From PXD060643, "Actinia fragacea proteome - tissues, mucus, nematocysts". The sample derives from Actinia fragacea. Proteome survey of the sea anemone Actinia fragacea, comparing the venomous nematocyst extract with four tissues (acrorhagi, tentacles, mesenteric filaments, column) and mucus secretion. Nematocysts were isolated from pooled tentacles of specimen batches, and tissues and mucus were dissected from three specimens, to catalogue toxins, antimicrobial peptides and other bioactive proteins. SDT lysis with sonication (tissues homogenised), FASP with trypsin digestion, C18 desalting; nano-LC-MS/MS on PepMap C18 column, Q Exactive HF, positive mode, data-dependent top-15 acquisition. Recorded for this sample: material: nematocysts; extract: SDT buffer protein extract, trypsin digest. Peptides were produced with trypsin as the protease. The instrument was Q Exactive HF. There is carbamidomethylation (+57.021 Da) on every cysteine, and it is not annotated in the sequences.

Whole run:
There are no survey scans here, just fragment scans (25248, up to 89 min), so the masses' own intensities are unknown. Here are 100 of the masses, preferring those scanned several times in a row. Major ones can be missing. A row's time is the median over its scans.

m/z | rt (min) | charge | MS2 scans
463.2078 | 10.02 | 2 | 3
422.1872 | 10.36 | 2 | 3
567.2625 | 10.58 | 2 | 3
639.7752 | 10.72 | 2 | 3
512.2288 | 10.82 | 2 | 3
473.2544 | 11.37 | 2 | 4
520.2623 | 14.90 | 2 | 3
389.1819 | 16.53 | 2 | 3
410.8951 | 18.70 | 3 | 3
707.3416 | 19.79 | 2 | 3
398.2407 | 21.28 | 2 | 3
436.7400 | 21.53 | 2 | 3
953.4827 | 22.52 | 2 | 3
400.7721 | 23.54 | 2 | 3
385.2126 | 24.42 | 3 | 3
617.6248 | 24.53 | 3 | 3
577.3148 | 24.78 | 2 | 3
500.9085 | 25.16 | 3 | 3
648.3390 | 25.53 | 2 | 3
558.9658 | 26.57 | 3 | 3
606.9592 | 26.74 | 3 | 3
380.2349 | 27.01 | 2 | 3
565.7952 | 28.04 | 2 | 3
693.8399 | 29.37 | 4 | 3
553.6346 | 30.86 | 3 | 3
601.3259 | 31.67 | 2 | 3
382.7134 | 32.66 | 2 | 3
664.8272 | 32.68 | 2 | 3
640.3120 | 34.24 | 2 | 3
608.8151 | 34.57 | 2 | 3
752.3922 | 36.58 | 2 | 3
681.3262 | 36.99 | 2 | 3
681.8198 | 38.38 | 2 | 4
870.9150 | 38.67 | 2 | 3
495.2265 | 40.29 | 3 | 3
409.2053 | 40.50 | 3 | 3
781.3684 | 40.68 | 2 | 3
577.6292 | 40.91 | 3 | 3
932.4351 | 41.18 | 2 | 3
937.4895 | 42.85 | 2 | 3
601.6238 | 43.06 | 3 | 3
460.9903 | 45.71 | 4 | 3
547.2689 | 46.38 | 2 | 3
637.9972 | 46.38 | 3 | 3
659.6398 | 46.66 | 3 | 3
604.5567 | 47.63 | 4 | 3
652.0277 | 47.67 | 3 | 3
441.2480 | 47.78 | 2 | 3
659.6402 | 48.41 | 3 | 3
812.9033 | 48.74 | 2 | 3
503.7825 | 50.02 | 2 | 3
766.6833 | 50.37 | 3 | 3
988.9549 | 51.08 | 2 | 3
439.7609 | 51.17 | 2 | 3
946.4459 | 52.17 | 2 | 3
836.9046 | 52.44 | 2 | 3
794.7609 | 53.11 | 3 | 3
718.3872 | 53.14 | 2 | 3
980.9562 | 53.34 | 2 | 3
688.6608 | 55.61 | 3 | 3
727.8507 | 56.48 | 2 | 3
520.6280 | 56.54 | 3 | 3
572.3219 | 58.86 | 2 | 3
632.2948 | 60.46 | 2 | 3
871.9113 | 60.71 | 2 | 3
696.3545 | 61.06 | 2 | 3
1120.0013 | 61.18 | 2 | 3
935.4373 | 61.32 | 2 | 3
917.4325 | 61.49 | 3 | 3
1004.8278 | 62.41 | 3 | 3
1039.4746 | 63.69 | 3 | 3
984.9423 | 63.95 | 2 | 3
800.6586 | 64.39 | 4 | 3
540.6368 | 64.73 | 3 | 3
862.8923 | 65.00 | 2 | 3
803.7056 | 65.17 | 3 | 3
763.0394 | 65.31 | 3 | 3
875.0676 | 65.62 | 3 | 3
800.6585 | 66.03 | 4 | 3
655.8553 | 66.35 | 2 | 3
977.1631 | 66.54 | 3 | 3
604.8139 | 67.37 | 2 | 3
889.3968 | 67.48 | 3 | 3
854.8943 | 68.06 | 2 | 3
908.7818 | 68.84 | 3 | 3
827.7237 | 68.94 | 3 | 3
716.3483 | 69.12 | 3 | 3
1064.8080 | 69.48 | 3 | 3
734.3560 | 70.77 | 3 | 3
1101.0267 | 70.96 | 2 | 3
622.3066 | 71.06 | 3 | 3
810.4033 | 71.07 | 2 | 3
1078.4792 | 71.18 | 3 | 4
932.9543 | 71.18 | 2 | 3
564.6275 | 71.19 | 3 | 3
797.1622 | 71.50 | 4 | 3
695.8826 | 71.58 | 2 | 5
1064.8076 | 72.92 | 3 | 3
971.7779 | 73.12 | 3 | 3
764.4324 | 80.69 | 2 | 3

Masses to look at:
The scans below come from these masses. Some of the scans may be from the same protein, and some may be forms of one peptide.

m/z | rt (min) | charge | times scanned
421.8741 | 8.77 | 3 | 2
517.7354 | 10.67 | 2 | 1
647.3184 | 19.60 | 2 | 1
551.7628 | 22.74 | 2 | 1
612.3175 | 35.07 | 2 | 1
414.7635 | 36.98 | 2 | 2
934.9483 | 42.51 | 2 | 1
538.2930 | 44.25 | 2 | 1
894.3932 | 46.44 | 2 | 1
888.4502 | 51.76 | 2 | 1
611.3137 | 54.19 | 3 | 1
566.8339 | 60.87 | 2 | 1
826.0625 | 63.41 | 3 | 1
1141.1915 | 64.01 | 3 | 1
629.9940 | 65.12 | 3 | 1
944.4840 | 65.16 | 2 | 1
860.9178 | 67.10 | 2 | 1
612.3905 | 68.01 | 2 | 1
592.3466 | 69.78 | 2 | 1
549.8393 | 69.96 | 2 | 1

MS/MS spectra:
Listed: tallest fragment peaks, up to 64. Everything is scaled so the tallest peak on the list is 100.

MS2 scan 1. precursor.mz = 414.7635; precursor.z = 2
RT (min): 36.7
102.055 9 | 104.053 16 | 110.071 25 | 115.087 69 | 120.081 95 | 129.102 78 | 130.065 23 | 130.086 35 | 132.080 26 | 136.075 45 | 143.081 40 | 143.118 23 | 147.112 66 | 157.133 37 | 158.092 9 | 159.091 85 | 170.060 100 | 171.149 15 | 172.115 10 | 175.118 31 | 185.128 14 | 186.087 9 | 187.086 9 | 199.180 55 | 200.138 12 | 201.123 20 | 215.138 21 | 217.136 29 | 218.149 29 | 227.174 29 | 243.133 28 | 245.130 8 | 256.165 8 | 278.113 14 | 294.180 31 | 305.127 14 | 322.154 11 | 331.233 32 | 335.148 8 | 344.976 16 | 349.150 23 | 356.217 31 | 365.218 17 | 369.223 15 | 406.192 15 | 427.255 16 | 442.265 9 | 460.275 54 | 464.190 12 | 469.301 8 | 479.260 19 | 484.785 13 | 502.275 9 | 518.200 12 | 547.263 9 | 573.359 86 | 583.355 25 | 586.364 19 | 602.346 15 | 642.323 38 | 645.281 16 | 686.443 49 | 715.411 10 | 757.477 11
First choice: AAIIELAK (99%)
Annotated peaks:
- y5, 573.359
- y1-H2O, 129.102
- a2, 115.087
- y1, 147.112
- y4, 460.275
- y6, 686.443
- b2, 143.081
- y1-NH3, 130.086
- y3, 331.233
- internal-IIE, 356.217
- y2, 218.149
- y2-NH3, 201.123
- internal-AIIE, 427.255
- y2-H2O, 200.138
- y7, 757.477
- y4-H2O, 442.265
- immonium E, 102.055
- internal-IIEL, 469.301
- b3, 256.165

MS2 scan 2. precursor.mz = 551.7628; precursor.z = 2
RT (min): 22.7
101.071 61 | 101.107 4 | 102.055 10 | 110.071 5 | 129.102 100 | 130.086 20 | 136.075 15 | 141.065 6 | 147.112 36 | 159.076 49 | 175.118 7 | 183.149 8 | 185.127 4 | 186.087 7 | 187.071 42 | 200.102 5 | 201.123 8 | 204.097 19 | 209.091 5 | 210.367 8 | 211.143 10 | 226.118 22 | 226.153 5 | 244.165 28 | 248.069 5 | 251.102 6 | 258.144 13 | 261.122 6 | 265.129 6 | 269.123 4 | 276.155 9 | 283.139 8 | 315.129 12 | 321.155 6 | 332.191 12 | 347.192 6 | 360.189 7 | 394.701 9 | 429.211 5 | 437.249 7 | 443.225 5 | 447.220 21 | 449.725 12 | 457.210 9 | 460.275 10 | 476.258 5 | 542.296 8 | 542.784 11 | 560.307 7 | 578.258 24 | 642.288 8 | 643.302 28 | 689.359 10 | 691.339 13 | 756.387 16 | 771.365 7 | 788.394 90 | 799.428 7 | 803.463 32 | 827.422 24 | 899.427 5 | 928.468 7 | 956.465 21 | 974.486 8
First choice: DAQPLMDNAK (99%)
Annotated peaks:
- y1-H2O, 129.102
- y7, 788.394
- immonium Q, 101.071
- a2, 159.076
- b2, 187.071
- y1, 147.112
- y5, 578.258
- y4, 447.220
- y1-NH3, 130.086
- y6, 691.339
- y8-H2O²⁺, 449.725
- y3, 332.191
- b3, 315.129
- internal-PLMD, 457.210
- y7²⁺, 394.701
- internal-PLMDNA, 642.288
- y2-NH3, 201.123
- y7-NH3, 771.365
- y4-H2O, 429.211
- y8-NH3, 899.427
- immonium K, 101.107

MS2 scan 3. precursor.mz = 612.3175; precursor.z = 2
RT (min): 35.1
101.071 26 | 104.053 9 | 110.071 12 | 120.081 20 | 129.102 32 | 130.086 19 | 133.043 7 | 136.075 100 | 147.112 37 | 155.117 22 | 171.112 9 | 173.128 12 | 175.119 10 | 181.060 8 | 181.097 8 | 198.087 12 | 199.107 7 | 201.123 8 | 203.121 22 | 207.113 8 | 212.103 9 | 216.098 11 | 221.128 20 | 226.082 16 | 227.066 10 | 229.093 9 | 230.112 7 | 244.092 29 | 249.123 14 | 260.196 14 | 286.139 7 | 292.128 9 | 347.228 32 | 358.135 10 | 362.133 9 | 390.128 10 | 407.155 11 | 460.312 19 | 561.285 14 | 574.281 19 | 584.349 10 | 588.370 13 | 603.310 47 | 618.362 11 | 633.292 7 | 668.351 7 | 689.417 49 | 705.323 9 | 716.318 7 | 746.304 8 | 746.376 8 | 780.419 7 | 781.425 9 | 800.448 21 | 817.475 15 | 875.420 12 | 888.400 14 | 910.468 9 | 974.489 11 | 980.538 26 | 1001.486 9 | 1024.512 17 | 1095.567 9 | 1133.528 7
First choice: QDYQTQLSLK (99%)
Annotated peaks:
- immonium Y, 136.075
- y6, 689.417
- precursor-H2O²⁺, 603.310
- y1, 147.112
- y3, 347.228
- y1-H2O, 129.102
- b2, 244.092
- a1, 101.071
- y8, 980.538
- y7-NH3, 800.448
- y1-NH3, 130.086
- y4, 460.312
- b2-H2O, 226.082
- y7, 817.475
- y2, 260.196
- y5, 588.370
- internal-LS-CO, 173.128
- a2, 216.098
- b3, 407.155
- b3-NH3, 390.128
- b2-NH3, 227.066
- internal-YQ, 292.128
- y9, 1095.567
- internal-QT-H2O, 212.103
- b6-H2O, 746.304
- internal-LS, 201.123
- internal-QT, 230.112

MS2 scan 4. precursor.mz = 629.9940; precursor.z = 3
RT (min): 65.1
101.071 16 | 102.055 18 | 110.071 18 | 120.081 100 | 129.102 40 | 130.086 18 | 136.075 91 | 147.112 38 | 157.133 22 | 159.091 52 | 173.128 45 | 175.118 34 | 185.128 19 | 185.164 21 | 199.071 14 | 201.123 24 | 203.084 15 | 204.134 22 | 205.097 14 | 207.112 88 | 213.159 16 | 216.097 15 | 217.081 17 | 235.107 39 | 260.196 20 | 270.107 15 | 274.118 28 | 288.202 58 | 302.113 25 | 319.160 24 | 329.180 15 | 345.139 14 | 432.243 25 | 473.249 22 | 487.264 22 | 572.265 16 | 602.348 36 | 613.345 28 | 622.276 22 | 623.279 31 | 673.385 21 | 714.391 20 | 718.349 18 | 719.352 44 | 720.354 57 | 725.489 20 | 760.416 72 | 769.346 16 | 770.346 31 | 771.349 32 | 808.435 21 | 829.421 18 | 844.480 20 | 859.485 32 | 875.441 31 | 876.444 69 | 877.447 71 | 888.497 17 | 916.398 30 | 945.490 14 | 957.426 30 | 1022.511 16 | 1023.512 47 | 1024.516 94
First choice: DTAQGVSQELVSAGLIDGK (99%)
Annotated peaks:
- y8, 760.416
- y1-H2O, 129.102
- y1, 147.112
- y6, 602.348
- y9, 859.485
- b9, 916.398
- y4, 432.243
- y3, 319.160
- y2, 204.134
- y7, 673.385
- y1-NH3, 130.086
- immonium E, 102.055
- b2, 217.081
- b6, 572.265
- immonium Q, 101.071
- b8-H2O, 769.346
- internal-SAG, 216.097
- b3-H2O, 270.107
- internal-SAGL, 329.180
- internal-SQE, 345.139
- b2-H2O, 199.071

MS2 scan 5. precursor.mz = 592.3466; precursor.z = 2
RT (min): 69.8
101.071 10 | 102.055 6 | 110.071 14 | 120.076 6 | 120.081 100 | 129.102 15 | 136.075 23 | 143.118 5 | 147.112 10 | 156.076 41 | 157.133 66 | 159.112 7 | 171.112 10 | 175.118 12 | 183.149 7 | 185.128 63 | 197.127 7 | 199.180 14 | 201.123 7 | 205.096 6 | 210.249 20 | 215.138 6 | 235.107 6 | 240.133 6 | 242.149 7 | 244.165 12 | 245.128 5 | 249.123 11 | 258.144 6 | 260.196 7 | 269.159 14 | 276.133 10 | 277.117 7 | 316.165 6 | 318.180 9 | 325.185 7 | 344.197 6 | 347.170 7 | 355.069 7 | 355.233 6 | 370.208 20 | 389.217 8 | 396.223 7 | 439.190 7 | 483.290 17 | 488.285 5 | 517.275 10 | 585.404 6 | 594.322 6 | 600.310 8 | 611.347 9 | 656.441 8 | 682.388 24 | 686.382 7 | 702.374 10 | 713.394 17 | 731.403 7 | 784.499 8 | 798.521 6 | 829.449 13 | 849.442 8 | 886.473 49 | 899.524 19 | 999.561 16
First choice: ALIGFAQLTIH (99%)
Annotated peaks:
- immonium F, 120.081
- a2, 157.133
- b2, 185.128
- y8, 886.473
- y1, 156.076
- y6, 682.388
- y3, 370.208
- y4, 483.290
- y9, 999.561
- immonium H, 110.071
- y2, 269.159
- y7, 829.449
- immonium Q, 101.071
- internal-GFA, 276.133
- internal-IG, 171.112
- y5, 611.347
- internal-IGF, 318.180
- internal-IGFA, 389.217
- internal-QL, 242.149
- internal-LT-H2O, 197.127
- internal-FAQ, 347.170
- y5-NH3, 594.322
- b4, 355.233
- internal-GF, 205.096
- internal-LT, 215.138
- internal-IG-CO, 143.118

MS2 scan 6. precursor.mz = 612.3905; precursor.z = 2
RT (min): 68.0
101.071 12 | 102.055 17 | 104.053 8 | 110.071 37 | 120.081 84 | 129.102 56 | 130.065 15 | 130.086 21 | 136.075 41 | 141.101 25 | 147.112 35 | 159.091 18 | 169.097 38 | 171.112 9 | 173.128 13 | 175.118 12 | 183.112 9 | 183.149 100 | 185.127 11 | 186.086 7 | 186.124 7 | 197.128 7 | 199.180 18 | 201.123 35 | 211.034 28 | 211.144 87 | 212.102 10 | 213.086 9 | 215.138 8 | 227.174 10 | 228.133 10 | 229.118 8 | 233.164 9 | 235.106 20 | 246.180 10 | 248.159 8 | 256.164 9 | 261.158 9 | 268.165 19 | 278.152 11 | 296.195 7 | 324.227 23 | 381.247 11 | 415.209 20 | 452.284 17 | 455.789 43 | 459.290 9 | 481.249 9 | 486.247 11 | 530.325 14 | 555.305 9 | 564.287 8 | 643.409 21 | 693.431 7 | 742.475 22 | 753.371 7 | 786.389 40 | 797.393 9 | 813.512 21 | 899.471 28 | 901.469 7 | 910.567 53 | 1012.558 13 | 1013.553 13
First choice: LSIPAVLALQAK (99%)
Annotated peaks:
- y1-H2O, 129.102
- y9, 910.567
- y9²⁺, 455.789
- y1, 147.112
- b2, 201.123
- y7, 742.475
- y6, 643.409
- y1-NH3, 130.086
- y8, 813.512
- internal-PAV, 268.165
- internal-PAVLA, 452.284
- y5, 530.325
- a2, 173.128
- immonium Q, 101.071
- internal-IPAV, 381.247
- b2-H2O, 183.112
- y4, 459.290
- b3-H2O, 296.195

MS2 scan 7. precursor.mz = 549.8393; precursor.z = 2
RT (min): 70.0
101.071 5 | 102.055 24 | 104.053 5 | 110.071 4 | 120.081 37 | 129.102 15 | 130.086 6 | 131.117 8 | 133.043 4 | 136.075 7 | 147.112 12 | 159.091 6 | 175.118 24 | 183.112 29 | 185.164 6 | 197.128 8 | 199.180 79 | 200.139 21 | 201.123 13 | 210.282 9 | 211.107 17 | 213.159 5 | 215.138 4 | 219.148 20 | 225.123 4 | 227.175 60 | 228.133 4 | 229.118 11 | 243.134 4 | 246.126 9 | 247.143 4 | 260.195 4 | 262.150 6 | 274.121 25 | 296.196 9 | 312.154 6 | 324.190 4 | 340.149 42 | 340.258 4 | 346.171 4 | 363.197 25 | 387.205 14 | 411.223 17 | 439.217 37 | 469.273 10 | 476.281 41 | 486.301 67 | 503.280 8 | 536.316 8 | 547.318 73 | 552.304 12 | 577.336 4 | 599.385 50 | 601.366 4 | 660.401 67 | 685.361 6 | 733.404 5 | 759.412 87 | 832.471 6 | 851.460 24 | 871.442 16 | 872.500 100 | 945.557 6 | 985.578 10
First choice: LLLCLPTLR (99%)
Annotated peaks:
- y7, 872.500
- y6, 759.412
- a2, 199.180
- y4, 486.301
- b2, 227.175
- y5, 599.385
- y1, 175.118
- internal-LLC, 387.205
- y4-NH3, 469.273
- y8, 985.578
- b3, 340.258
- immonium C(cam), 133.043

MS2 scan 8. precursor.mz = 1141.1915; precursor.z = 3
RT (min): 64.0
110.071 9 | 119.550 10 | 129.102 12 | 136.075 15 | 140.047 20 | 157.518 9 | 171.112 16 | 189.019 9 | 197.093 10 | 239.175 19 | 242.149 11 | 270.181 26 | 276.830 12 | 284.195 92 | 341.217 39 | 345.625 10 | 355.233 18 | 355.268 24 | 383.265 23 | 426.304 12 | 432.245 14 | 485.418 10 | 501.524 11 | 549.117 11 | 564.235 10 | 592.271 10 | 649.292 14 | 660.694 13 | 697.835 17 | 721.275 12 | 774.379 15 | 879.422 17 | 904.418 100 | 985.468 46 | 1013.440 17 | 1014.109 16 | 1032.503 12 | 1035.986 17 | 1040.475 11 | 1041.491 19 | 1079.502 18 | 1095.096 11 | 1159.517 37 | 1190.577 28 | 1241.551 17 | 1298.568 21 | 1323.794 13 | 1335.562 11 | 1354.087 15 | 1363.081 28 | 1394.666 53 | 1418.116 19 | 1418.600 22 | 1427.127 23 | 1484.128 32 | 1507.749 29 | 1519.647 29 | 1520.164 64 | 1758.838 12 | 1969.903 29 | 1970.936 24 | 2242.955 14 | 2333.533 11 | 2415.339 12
First choice: no confident match

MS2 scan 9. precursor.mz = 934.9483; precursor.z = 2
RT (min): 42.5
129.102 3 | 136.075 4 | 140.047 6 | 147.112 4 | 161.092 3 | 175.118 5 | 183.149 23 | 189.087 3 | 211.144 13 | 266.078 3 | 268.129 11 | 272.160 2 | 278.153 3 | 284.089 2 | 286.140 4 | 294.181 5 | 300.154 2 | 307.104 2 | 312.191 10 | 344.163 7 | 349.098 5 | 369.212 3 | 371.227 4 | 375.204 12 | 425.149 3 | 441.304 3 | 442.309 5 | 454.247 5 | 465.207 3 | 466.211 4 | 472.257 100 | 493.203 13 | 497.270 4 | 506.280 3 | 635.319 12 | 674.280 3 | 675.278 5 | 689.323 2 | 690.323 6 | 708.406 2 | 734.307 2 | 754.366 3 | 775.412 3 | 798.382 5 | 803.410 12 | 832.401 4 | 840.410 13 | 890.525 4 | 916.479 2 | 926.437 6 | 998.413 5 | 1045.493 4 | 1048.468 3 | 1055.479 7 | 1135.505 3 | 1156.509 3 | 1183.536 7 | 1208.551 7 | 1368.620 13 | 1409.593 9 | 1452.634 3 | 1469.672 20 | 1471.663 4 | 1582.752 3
First choice: TSPITGQQEQYYPPMK at M+1 (99%)
Annotated peaks:
- y4, 472.257
- internal-PI-CO, 183.149
- y12, 1469.672
- y14²⁺, 840.410
- y11, 1368.620
- internal-PI, 211.144
- y3, 375.204
- y5, 635.319
- b3-H2O, 268.129
- internal-PIT, 312.191
- y9, 1183.536
- y8, 1055.479
- y7, 926.437
- y4-H2O, 454.247
- internal-PIT-H2O, 294.181
- y6, 798.382
- b3, 286.140
- y1, 147.112
- immonium Y, 136.075
- internal-PITGQ, 497.270
- y2, 278.153
- y1-H2O, 129.102
- a2, 161.092
- y12-NH3, 1452.634
- b2, 189.087
- internal-PITG, 369.212
- y13, 1582.752
- internal-ITG, 272.160

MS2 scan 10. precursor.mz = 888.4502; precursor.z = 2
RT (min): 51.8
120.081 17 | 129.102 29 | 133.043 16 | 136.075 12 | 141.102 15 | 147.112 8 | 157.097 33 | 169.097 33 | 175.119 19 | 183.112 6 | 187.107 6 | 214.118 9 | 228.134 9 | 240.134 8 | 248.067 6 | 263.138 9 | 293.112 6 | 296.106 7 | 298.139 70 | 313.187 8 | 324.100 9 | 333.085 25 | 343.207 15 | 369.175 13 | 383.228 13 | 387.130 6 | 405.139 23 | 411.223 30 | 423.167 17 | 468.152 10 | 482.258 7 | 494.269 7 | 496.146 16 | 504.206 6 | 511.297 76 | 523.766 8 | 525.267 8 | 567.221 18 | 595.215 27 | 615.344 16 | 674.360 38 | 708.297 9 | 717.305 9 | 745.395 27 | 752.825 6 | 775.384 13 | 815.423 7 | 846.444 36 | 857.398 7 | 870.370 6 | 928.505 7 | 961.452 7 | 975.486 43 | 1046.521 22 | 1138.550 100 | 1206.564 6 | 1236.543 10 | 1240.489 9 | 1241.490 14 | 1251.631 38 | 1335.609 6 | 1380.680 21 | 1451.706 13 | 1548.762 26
First choice: GVAPAEIYETAYPAPAR (99%)
Annotated peaks:
- y10, 1138.550
- y5, 511.297
- internal-PAE, 298.139
- y9, 975.486
- y11, 1251.631
- y6, 674.360
- y8, 846.444
- b2, 157.097
- internal-AP, 169.097
- internal-PAEI, 411.223
- a2, 129.102
- y7, 745.395
- y14, 1548.762
- y12, 1380.680
- y1, 175.119
- y3, 343.207
- internal-AP-CO, 141.102
- y13, 1451.706
- internal-APAE, 369.175
- immonium Y, 136.075
- b3, 228.134
- internal-APA, 240.134
- b6, 525.267
- y5-NH3, 494.269
- internal-YE, 293.112

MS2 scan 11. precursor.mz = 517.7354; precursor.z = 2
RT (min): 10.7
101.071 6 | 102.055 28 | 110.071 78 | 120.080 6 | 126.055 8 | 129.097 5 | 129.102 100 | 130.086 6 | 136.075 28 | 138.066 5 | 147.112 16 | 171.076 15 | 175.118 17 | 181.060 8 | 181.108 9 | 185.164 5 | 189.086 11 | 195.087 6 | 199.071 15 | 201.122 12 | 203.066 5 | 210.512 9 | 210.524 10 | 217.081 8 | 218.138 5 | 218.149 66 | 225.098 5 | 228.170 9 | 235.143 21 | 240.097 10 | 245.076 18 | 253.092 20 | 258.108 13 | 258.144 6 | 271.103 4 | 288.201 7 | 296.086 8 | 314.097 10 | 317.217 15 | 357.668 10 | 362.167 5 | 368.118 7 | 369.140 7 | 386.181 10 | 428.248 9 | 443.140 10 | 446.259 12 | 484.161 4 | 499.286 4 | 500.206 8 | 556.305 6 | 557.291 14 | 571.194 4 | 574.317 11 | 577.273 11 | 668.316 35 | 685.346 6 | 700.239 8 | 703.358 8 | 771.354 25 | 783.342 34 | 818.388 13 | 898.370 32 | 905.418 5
First choice: ESDEQEVKA (99%)
Annotated peaks:
- y2, 218.149
- a1, 102.055
- y3, 317.217
- b2-H2O, 199.071
- y5-NH3, 557.291
- y7, 818.388
- y4, 446.259
- y2-NH3, 201.122
- y5, 574.317
- a2, 189.086
- b4-H2O, 443.140
- b3-H2O, 314.097
- y4-H2O, 428.248
- b6-H2O, 700.239
- b2, 217.081
- y6, 703.358
- immonium Q, 101.071
- y5-H2O, 556.305
- y6-H2O, 685.346
- y8, 905.418
- b5-H2O, 571.194

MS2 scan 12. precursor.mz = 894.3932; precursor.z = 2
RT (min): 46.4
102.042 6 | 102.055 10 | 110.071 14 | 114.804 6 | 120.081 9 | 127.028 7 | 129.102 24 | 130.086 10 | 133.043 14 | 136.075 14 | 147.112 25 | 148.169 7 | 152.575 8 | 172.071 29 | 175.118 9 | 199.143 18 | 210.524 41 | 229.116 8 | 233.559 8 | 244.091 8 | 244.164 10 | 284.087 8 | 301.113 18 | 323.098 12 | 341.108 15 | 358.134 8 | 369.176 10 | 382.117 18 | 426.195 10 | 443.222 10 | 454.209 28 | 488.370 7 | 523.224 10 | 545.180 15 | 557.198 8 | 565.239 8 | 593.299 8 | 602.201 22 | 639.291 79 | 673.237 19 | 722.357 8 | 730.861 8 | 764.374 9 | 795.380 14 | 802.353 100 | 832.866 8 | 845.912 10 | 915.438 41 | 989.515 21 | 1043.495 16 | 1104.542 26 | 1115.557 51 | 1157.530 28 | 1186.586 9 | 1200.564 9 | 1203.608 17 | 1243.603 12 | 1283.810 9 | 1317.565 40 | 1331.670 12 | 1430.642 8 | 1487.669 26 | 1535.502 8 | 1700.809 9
First choice: NGEGLCNQIYGQCFK (99%)
Annotated peaks:
- y6, 802.353
- y5, 639.291
- y7, 915.438
- y10, 1317.565
- b2, 172.071
- y3, 454.209
- y9, 1157.530
- y12, 1487.669
- y1, 147.112
- y1-H2O, 129.102
- b3, 301.113
- y8, 1043.495
- b4-NH3, 341.108
- immonium Y, 136.075
- immonium C(cam), 133.043
- immonium E, 102.055
- y1-NH3, 130.086
- immonium F, 120.081
- b3-NH3, 284.087
- y11, 1430.642
- b4, 358.134
- internal-GEG, 244.091
- y4-NH3, 565.239

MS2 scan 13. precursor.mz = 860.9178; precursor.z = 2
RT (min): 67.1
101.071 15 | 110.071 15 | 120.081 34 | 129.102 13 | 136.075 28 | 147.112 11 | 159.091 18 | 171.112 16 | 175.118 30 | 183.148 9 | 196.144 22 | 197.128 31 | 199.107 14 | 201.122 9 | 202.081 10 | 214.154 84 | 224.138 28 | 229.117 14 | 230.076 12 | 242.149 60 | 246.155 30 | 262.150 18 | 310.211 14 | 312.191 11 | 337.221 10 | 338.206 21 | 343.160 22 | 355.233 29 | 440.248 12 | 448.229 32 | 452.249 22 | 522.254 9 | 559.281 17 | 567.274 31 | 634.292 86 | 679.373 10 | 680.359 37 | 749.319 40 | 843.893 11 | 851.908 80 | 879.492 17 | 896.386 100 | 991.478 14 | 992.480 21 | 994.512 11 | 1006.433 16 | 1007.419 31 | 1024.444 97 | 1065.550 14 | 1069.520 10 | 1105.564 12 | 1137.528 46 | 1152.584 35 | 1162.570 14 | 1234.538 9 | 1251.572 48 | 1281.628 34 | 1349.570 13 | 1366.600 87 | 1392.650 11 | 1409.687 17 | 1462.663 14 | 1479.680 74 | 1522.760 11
First choice: QLLDNLQFDGEWSR (99%)
Annotated peaks:
- y7, 896.386
- y8, 1024.444
- y11, 1366.600
- y5, 634.292
- a2, 214.154
- precursor-H2O²⁺, 851.908
- y12, 1479.680
- b2, 242.149
- y10, 1251.572
- y9, 1137.528
- y6, 749.319
- b6-NH3, 680.359
- immonium F, 120.081
- y3, 448.229
- b5-NH3, 567.274
- y8-NH3, 1007.419
- y1, 175.118
- b3, 355.233
- b2-H2O, 224.138
- b4-H2O, 452.249
- internal-LDN, 343.160
- b3-NH3, 338.206
- immonium W, 159.091
- y2, 262.150
- y8-H2O, 1006.433
- a1, 101.071
- internal-LD, 229.117
- y12-NH3, 1462.663
- y11-NH3, 1349.570
- internal-DN, 230.076
- b9-H2O, 1069.520
- b6-H2O, 679.373
- internal-DN-CO, 202.081
- b3-H2O, 337.221
- y10-NH3, 1234.538
- internal-LD-CO, 201.122

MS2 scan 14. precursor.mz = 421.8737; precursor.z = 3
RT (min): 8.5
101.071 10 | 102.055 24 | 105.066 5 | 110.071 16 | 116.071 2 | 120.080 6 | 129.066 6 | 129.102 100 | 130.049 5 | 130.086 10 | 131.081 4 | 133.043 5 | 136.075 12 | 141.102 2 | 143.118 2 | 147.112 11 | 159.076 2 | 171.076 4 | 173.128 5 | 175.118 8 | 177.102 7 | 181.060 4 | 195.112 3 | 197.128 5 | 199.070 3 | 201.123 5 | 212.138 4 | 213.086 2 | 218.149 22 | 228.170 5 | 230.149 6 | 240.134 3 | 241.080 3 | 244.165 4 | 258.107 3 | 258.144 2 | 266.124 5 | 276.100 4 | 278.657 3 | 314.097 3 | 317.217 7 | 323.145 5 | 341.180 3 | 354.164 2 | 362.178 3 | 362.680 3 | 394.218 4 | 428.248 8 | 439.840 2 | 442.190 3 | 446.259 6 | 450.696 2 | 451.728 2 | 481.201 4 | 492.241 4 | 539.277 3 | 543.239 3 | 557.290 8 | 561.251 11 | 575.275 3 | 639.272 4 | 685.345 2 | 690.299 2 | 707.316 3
Compared with scan 11, this peptide measures about 229.14 Da heavier. Shared peaks include scan 11's y2, y3 and y4.
First choice: TKESDEQEVKA (98%)
Annotated peaks:
- immonium E, 102.055
- y2, 218.149
- b5, 561.251
- immonium Q, 101.071
- y4-H2O, 428.248
- y5-NH3, 557.290
- y3, 317.217
- b2, 230.149
- y4, 446.259
- y2-NH3, 201.123
- b2-H2O, 212.138
- b5-H2O, 543.239
- b3-H2O, 341.180
- y5-H2O²⁺, 278.657
- y6-H2O, 685.345

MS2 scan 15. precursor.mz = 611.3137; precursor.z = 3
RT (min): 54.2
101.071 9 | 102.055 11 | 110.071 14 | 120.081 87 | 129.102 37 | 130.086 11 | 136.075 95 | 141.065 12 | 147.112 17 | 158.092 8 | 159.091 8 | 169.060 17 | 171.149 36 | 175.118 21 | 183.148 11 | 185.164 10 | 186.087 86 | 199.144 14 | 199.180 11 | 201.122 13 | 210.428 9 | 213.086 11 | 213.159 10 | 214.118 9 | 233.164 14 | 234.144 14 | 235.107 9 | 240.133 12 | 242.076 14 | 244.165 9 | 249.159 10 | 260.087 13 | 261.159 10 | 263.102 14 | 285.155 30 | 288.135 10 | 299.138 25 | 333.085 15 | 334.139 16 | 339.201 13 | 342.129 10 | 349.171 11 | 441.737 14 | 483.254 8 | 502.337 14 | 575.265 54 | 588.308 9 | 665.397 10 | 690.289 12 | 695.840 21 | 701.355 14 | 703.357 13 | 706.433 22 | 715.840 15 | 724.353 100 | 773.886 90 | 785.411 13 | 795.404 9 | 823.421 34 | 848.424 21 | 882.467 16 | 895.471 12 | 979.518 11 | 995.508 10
First choice: unassigned

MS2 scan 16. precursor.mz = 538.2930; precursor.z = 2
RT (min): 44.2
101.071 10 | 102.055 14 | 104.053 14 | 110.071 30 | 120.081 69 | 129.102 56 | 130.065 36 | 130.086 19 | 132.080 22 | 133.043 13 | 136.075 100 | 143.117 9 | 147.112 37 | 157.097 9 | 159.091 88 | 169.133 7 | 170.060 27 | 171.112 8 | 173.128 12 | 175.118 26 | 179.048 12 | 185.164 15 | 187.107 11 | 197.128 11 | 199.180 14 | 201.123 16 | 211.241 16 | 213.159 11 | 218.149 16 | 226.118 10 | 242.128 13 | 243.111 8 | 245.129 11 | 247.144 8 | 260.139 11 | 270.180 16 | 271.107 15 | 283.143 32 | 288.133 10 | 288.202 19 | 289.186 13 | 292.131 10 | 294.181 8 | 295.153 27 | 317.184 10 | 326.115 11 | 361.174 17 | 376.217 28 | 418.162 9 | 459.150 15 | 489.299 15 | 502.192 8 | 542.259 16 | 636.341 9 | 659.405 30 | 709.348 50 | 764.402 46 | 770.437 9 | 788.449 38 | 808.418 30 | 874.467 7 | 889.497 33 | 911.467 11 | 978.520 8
First choice: WTEGLLSAAK (99%)
Annotated peaks:
- immonium W, 159.091
- y1-H2O, 129.102
- y8, 788.449
- y1, 147.112
- y9, 889.497
- y7, 659.405
- y4, 376.217
- y1-NH3, 130.086
- y2, 218.149
- y2-NH3, 201.123
- y5, 489.299
- immonium E, 102.055
- y3, 289.186
- a2, 260.139
- b9-H2O, 911.467
- b2, 288.133
- y8-H2O, 770.437

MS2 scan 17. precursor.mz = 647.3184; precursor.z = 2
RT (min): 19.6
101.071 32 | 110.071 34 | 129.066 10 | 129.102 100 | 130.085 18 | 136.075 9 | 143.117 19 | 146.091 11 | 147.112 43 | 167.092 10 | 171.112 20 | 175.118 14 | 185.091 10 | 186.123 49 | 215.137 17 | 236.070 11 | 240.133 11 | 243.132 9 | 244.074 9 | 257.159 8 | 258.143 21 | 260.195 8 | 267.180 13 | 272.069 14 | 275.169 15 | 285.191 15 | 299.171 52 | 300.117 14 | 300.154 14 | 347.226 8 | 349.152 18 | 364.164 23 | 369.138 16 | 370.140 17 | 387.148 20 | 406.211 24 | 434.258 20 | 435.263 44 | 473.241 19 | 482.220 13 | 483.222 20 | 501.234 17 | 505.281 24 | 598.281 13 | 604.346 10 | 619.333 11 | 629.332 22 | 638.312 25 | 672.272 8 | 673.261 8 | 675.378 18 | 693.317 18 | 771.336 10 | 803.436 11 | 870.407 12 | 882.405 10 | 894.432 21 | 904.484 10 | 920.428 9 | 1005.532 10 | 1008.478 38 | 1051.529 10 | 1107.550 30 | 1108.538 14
First choice: QCTTQAVVMQK (99%)
Annotated peaks:
- y1-H2O, 129.102
- internal-QAV, 299.171
- y1, 147.112
- a1, 101.071
- precursor-H2O²⁺, 638.312
- y4, 505.281
- y3, 406.211
- y2-NH3, 258.143
- y6, 675.378
- y1-NH3, 130.085
- y2, 275.169
- b2-NH3, 272.069
- b8-H2O, 870.407
- y7, 803.436
- y5, 604.346
- y9, 1005.532
- y8, 904.484
- b7-H2O, 771.336
- b6-H2O, 672.272
- y2-H2O, 257.159
- b6-NH3, 673.261

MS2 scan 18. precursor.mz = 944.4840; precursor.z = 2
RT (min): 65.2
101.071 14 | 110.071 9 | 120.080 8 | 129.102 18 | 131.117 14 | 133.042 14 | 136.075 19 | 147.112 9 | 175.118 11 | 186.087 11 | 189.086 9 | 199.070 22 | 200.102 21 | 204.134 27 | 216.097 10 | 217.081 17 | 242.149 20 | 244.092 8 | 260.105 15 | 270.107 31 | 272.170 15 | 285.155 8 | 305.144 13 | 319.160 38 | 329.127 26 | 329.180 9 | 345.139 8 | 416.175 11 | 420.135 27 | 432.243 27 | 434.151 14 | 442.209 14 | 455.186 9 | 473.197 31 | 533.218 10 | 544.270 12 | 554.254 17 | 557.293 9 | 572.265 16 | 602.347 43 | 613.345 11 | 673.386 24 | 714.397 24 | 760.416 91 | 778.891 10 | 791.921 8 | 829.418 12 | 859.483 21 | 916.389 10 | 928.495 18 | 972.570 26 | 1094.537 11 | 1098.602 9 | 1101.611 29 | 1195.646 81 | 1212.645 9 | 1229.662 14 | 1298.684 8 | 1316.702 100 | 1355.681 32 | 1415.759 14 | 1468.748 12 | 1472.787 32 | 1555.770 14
Same neutral mass as scan 4, in a different charge state and at about the same time. Shared peaks include scan 4's y1, y2, y3, y4, y6, y7, y8 and y9.
First choice: DTAQGVSQELVSAGLIDGK (99%)
Annotated peaks:
- y13, 1316.702
- y8, 760.416
- y6, 602.347
- y3, 319.160
- y15, 1472.787
- b5, 473.197
- b3-H2O, 270.107
- y11, 1101.611
- y2, 204.134
- y4, 432.243
- y10, 972.570
- y7, 673.386
- b2-H2O, 199.070
- y9, 859.483
- internal-AQ, 200.102
- internal-AGL, 242.149
- y1-H2O, 129.102
- b2, 217.081
- b6-H2O, 554.254
- b6, 572.265
- immonium Q, 101.071
- y12, 1229.662
- y14, 1415.759
- a6, 544.270
- b4, 416.175
- internal-QG, 186.087
- b9, 916.389
- internal-SQ, 216.097
- y1, 147.112
- a2, 189.086
- y12-NH3, 1212.645
- internal-SAGL, 329.180
- b5-H2O, 455.186
- internal-QGV, 285.155
- internal-SQE, 345.139
- y16-H2O²⁺, 791.921
- y13-H2O, 1298.684

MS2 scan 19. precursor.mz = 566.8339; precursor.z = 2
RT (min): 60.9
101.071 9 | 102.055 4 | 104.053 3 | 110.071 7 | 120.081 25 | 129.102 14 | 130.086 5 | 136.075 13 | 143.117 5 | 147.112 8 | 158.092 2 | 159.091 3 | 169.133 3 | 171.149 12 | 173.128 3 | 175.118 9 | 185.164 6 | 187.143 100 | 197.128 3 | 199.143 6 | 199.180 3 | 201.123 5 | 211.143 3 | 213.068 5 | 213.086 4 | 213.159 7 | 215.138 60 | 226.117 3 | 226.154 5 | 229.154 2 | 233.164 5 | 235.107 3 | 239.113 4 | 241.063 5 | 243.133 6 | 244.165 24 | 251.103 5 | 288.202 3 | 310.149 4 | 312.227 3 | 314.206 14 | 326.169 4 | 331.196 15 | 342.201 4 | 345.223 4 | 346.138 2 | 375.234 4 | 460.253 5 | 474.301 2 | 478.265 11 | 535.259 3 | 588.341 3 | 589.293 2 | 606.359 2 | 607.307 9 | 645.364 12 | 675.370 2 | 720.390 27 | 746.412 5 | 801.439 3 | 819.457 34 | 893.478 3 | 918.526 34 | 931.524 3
First choice: TLVVLEFSPK (99%)
Annotated peaks:
- a2, 187.143
- b2, 215.138
- y8, 918.526
- y7, 819.457
- y6, 720.390
- immonium F, 120.081
- y2, 244.165
- y3, 331.196
- b3, 314.206
- y1-H2O, 129.102
- internal-VV-CO, 171.149
- y4, 478.265
- y5, 607.307
- y1, 147.112
- internal-LV, 213.159
- internal-LE, 243.133
- internal-LV-CO, 185.164
- internal-VV, 199.143
- y2-H2O, 226.154
- y4-H2O, 460.253
- y1-NH3, 130.086
- immonium E, 102.055
- internal-VLE, 342.201
- internal-LVV, 312.227
- b2-H2O, 197.128
- internal-FS, 235.107
- y5-H2O, 589.293

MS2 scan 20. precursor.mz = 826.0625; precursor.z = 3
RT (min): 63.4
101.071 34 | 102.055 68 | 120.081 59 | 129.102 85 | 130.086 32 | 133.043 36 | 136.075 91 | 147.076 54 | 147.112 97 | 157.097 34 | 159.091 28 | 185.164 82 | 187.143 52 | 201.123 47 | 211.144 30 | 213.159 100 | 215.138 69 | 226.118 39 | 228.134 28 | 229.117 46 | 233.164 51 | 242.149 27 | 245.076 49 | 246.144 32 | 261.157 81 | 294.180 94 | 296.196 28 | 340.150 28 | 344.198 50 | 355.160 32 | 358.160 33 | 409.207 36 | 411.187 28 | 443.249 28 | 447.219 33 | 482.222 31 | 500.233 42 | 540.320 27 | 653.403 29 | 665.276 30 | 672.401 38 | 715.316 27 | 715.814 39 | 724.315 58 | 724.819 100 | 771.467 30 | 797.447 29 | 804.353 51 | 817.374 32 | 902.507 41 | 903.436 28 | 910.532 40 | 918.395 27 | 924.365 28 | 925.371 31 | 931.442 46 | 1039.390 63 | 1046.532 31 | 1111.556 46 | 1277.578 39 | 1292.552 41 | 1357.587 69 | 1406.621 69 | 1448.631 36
First choice: VLMLTLQNDPPTIDTCSEGENK at M+1 (85%) / something else (15%)
Annotated peaks:
- y13²⁺ iso1, 724.819
- b2, 213.159
- y1, 147.112
- y1-H2O, 129.102
- a2, 185.164
- y2, 261.157
- immonium E, 102.055
- y9, 1039.390
- y13²⁺, 724.315
- b3, 344.198
- y13-NH3²⁺, 715.814
- immonium C(cam), 133.043
- immonium Q, 101.071
- y4, 447.219
- y1-NH3, 130.086
- y8 iso1, 925.371
- b6-H2O, 653.403
- y8, 924.365
- internal-DPPT, 411.187
- y13-H2O²⁺, 715.316
- b5-H2O, 540.320

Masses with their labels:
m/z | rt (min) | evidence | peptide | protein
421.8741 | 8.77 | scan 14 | TKESDEQEVKA | HIV Tat-specific factor 1-like (A0A6P8IJX9)
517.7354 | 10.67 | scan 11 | ESDEQEVKA | HIV Tat-specific factor 1-like (A0A6P8IJX9)
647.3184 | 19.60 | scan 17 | QCTTQAVVMQK | Clustered mitochondria protein homolog (A0A6P8HDI2)
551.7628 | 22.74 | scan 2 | DAQPLMDNAK | Tubulin polymerization-promoting protein family member 2-like (A0A6P8I5G1)
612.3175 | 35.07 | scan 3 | QDYQTQLSLK | Anoctamin (A0A6P8I3S9)
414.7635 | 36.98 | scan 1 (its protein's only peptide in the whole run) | AAIIELAK | Arf-GAP with dual PH domain-containing protein 1-like (A0A6P8ICD2) (rests on one peptide)
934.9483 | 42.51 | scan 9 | TSPITGQQEQYYPPMK at M+1 | Anoctamin (A0A6P8I3S9)
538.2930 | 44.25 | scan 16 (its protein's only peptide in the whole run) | WTEGLLSAAK | Huntingtin-interacting protein 1-related protein-like (A0A6P8IUS2) (rests on one peptide)
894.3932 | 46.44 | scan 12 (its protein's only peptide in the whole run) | NGEGLCNQIYGQCFK | Riboflavin-binding protein-like (A0A6P8J4S3) (rests on one peptide)
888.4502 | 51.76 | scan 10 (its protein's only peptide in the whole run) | GVAPAEIYETAYPAPAR | KH domain-containing, RNA-binding, signal transduction-associated protein 2-like isoform X1 (A0A6P8HJ11) (rests on one peptide)
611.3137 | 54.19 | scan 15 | unknown | -
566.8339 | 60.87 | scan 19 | TLVVLEFSPK | Anoctamin (A0A6P8I3S9)
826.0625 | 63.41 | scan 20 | VLMLTLQNDPPTIDTCSEGENK at M+1 | non-specific serine/threonine protein kinase (A0A6P8IBI6)
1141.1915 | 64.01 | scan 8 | unknown | -
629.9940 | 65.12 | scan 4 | DTAQGVSQELVSAGLIDGK | non-specific serine/threonine protein kinase (A0A6P8IBI6)
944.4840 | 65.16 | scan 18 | DTAQGVSQELVSAGLIDGK | non-specific serine/threonine protein kinase (A0A6P8IBI6)
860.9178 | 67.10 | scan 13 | QLLDNLQFDGEWSR | VWFA domain-containing protein (A0A6P8J883)
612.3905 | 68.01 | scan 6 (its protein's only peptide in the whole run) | LSIPAVLALQAK | Tetratricopeptide repeat protein 7B-like (A0A6P8HKX0) (rests on one peptide)
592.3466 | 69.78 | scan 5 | ALIGFAQLTIH | non-specific serine/threonine protein kinase (A0A6P8IBI6)
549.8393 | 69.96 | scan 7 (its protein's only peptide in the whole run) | LLLCLPTLR | Steroid hormone receptor ERR2-like (A0A6P8I7Y4) (rests on one peptide)

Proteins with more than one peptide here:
- Scans 3, 9 and 19: 3 peptides of Anoctamin (LOC116295775, A0A6P8I3S9, Actinia tenebrosa). These scans cover residues 17-26, 291-306 and 624-633 of its 653 residues.
- Scans 4, 5, 18 and 20: 3 peptides of non-specific serine/threonine protein kinase (LOC116300045, A0A6P8IBI6, Actinia tenebrosa). These scans cover residues 236-257, 446-464 and 504-514 of its 514 residues.
- Scans 11 and 14: 2 peptides of HIV Tat-specific factor 1-like (LOC116301984, A0A6P8IJX9, Actinia tenebrosa). These scans cover residues 192-202 of its 202 residues.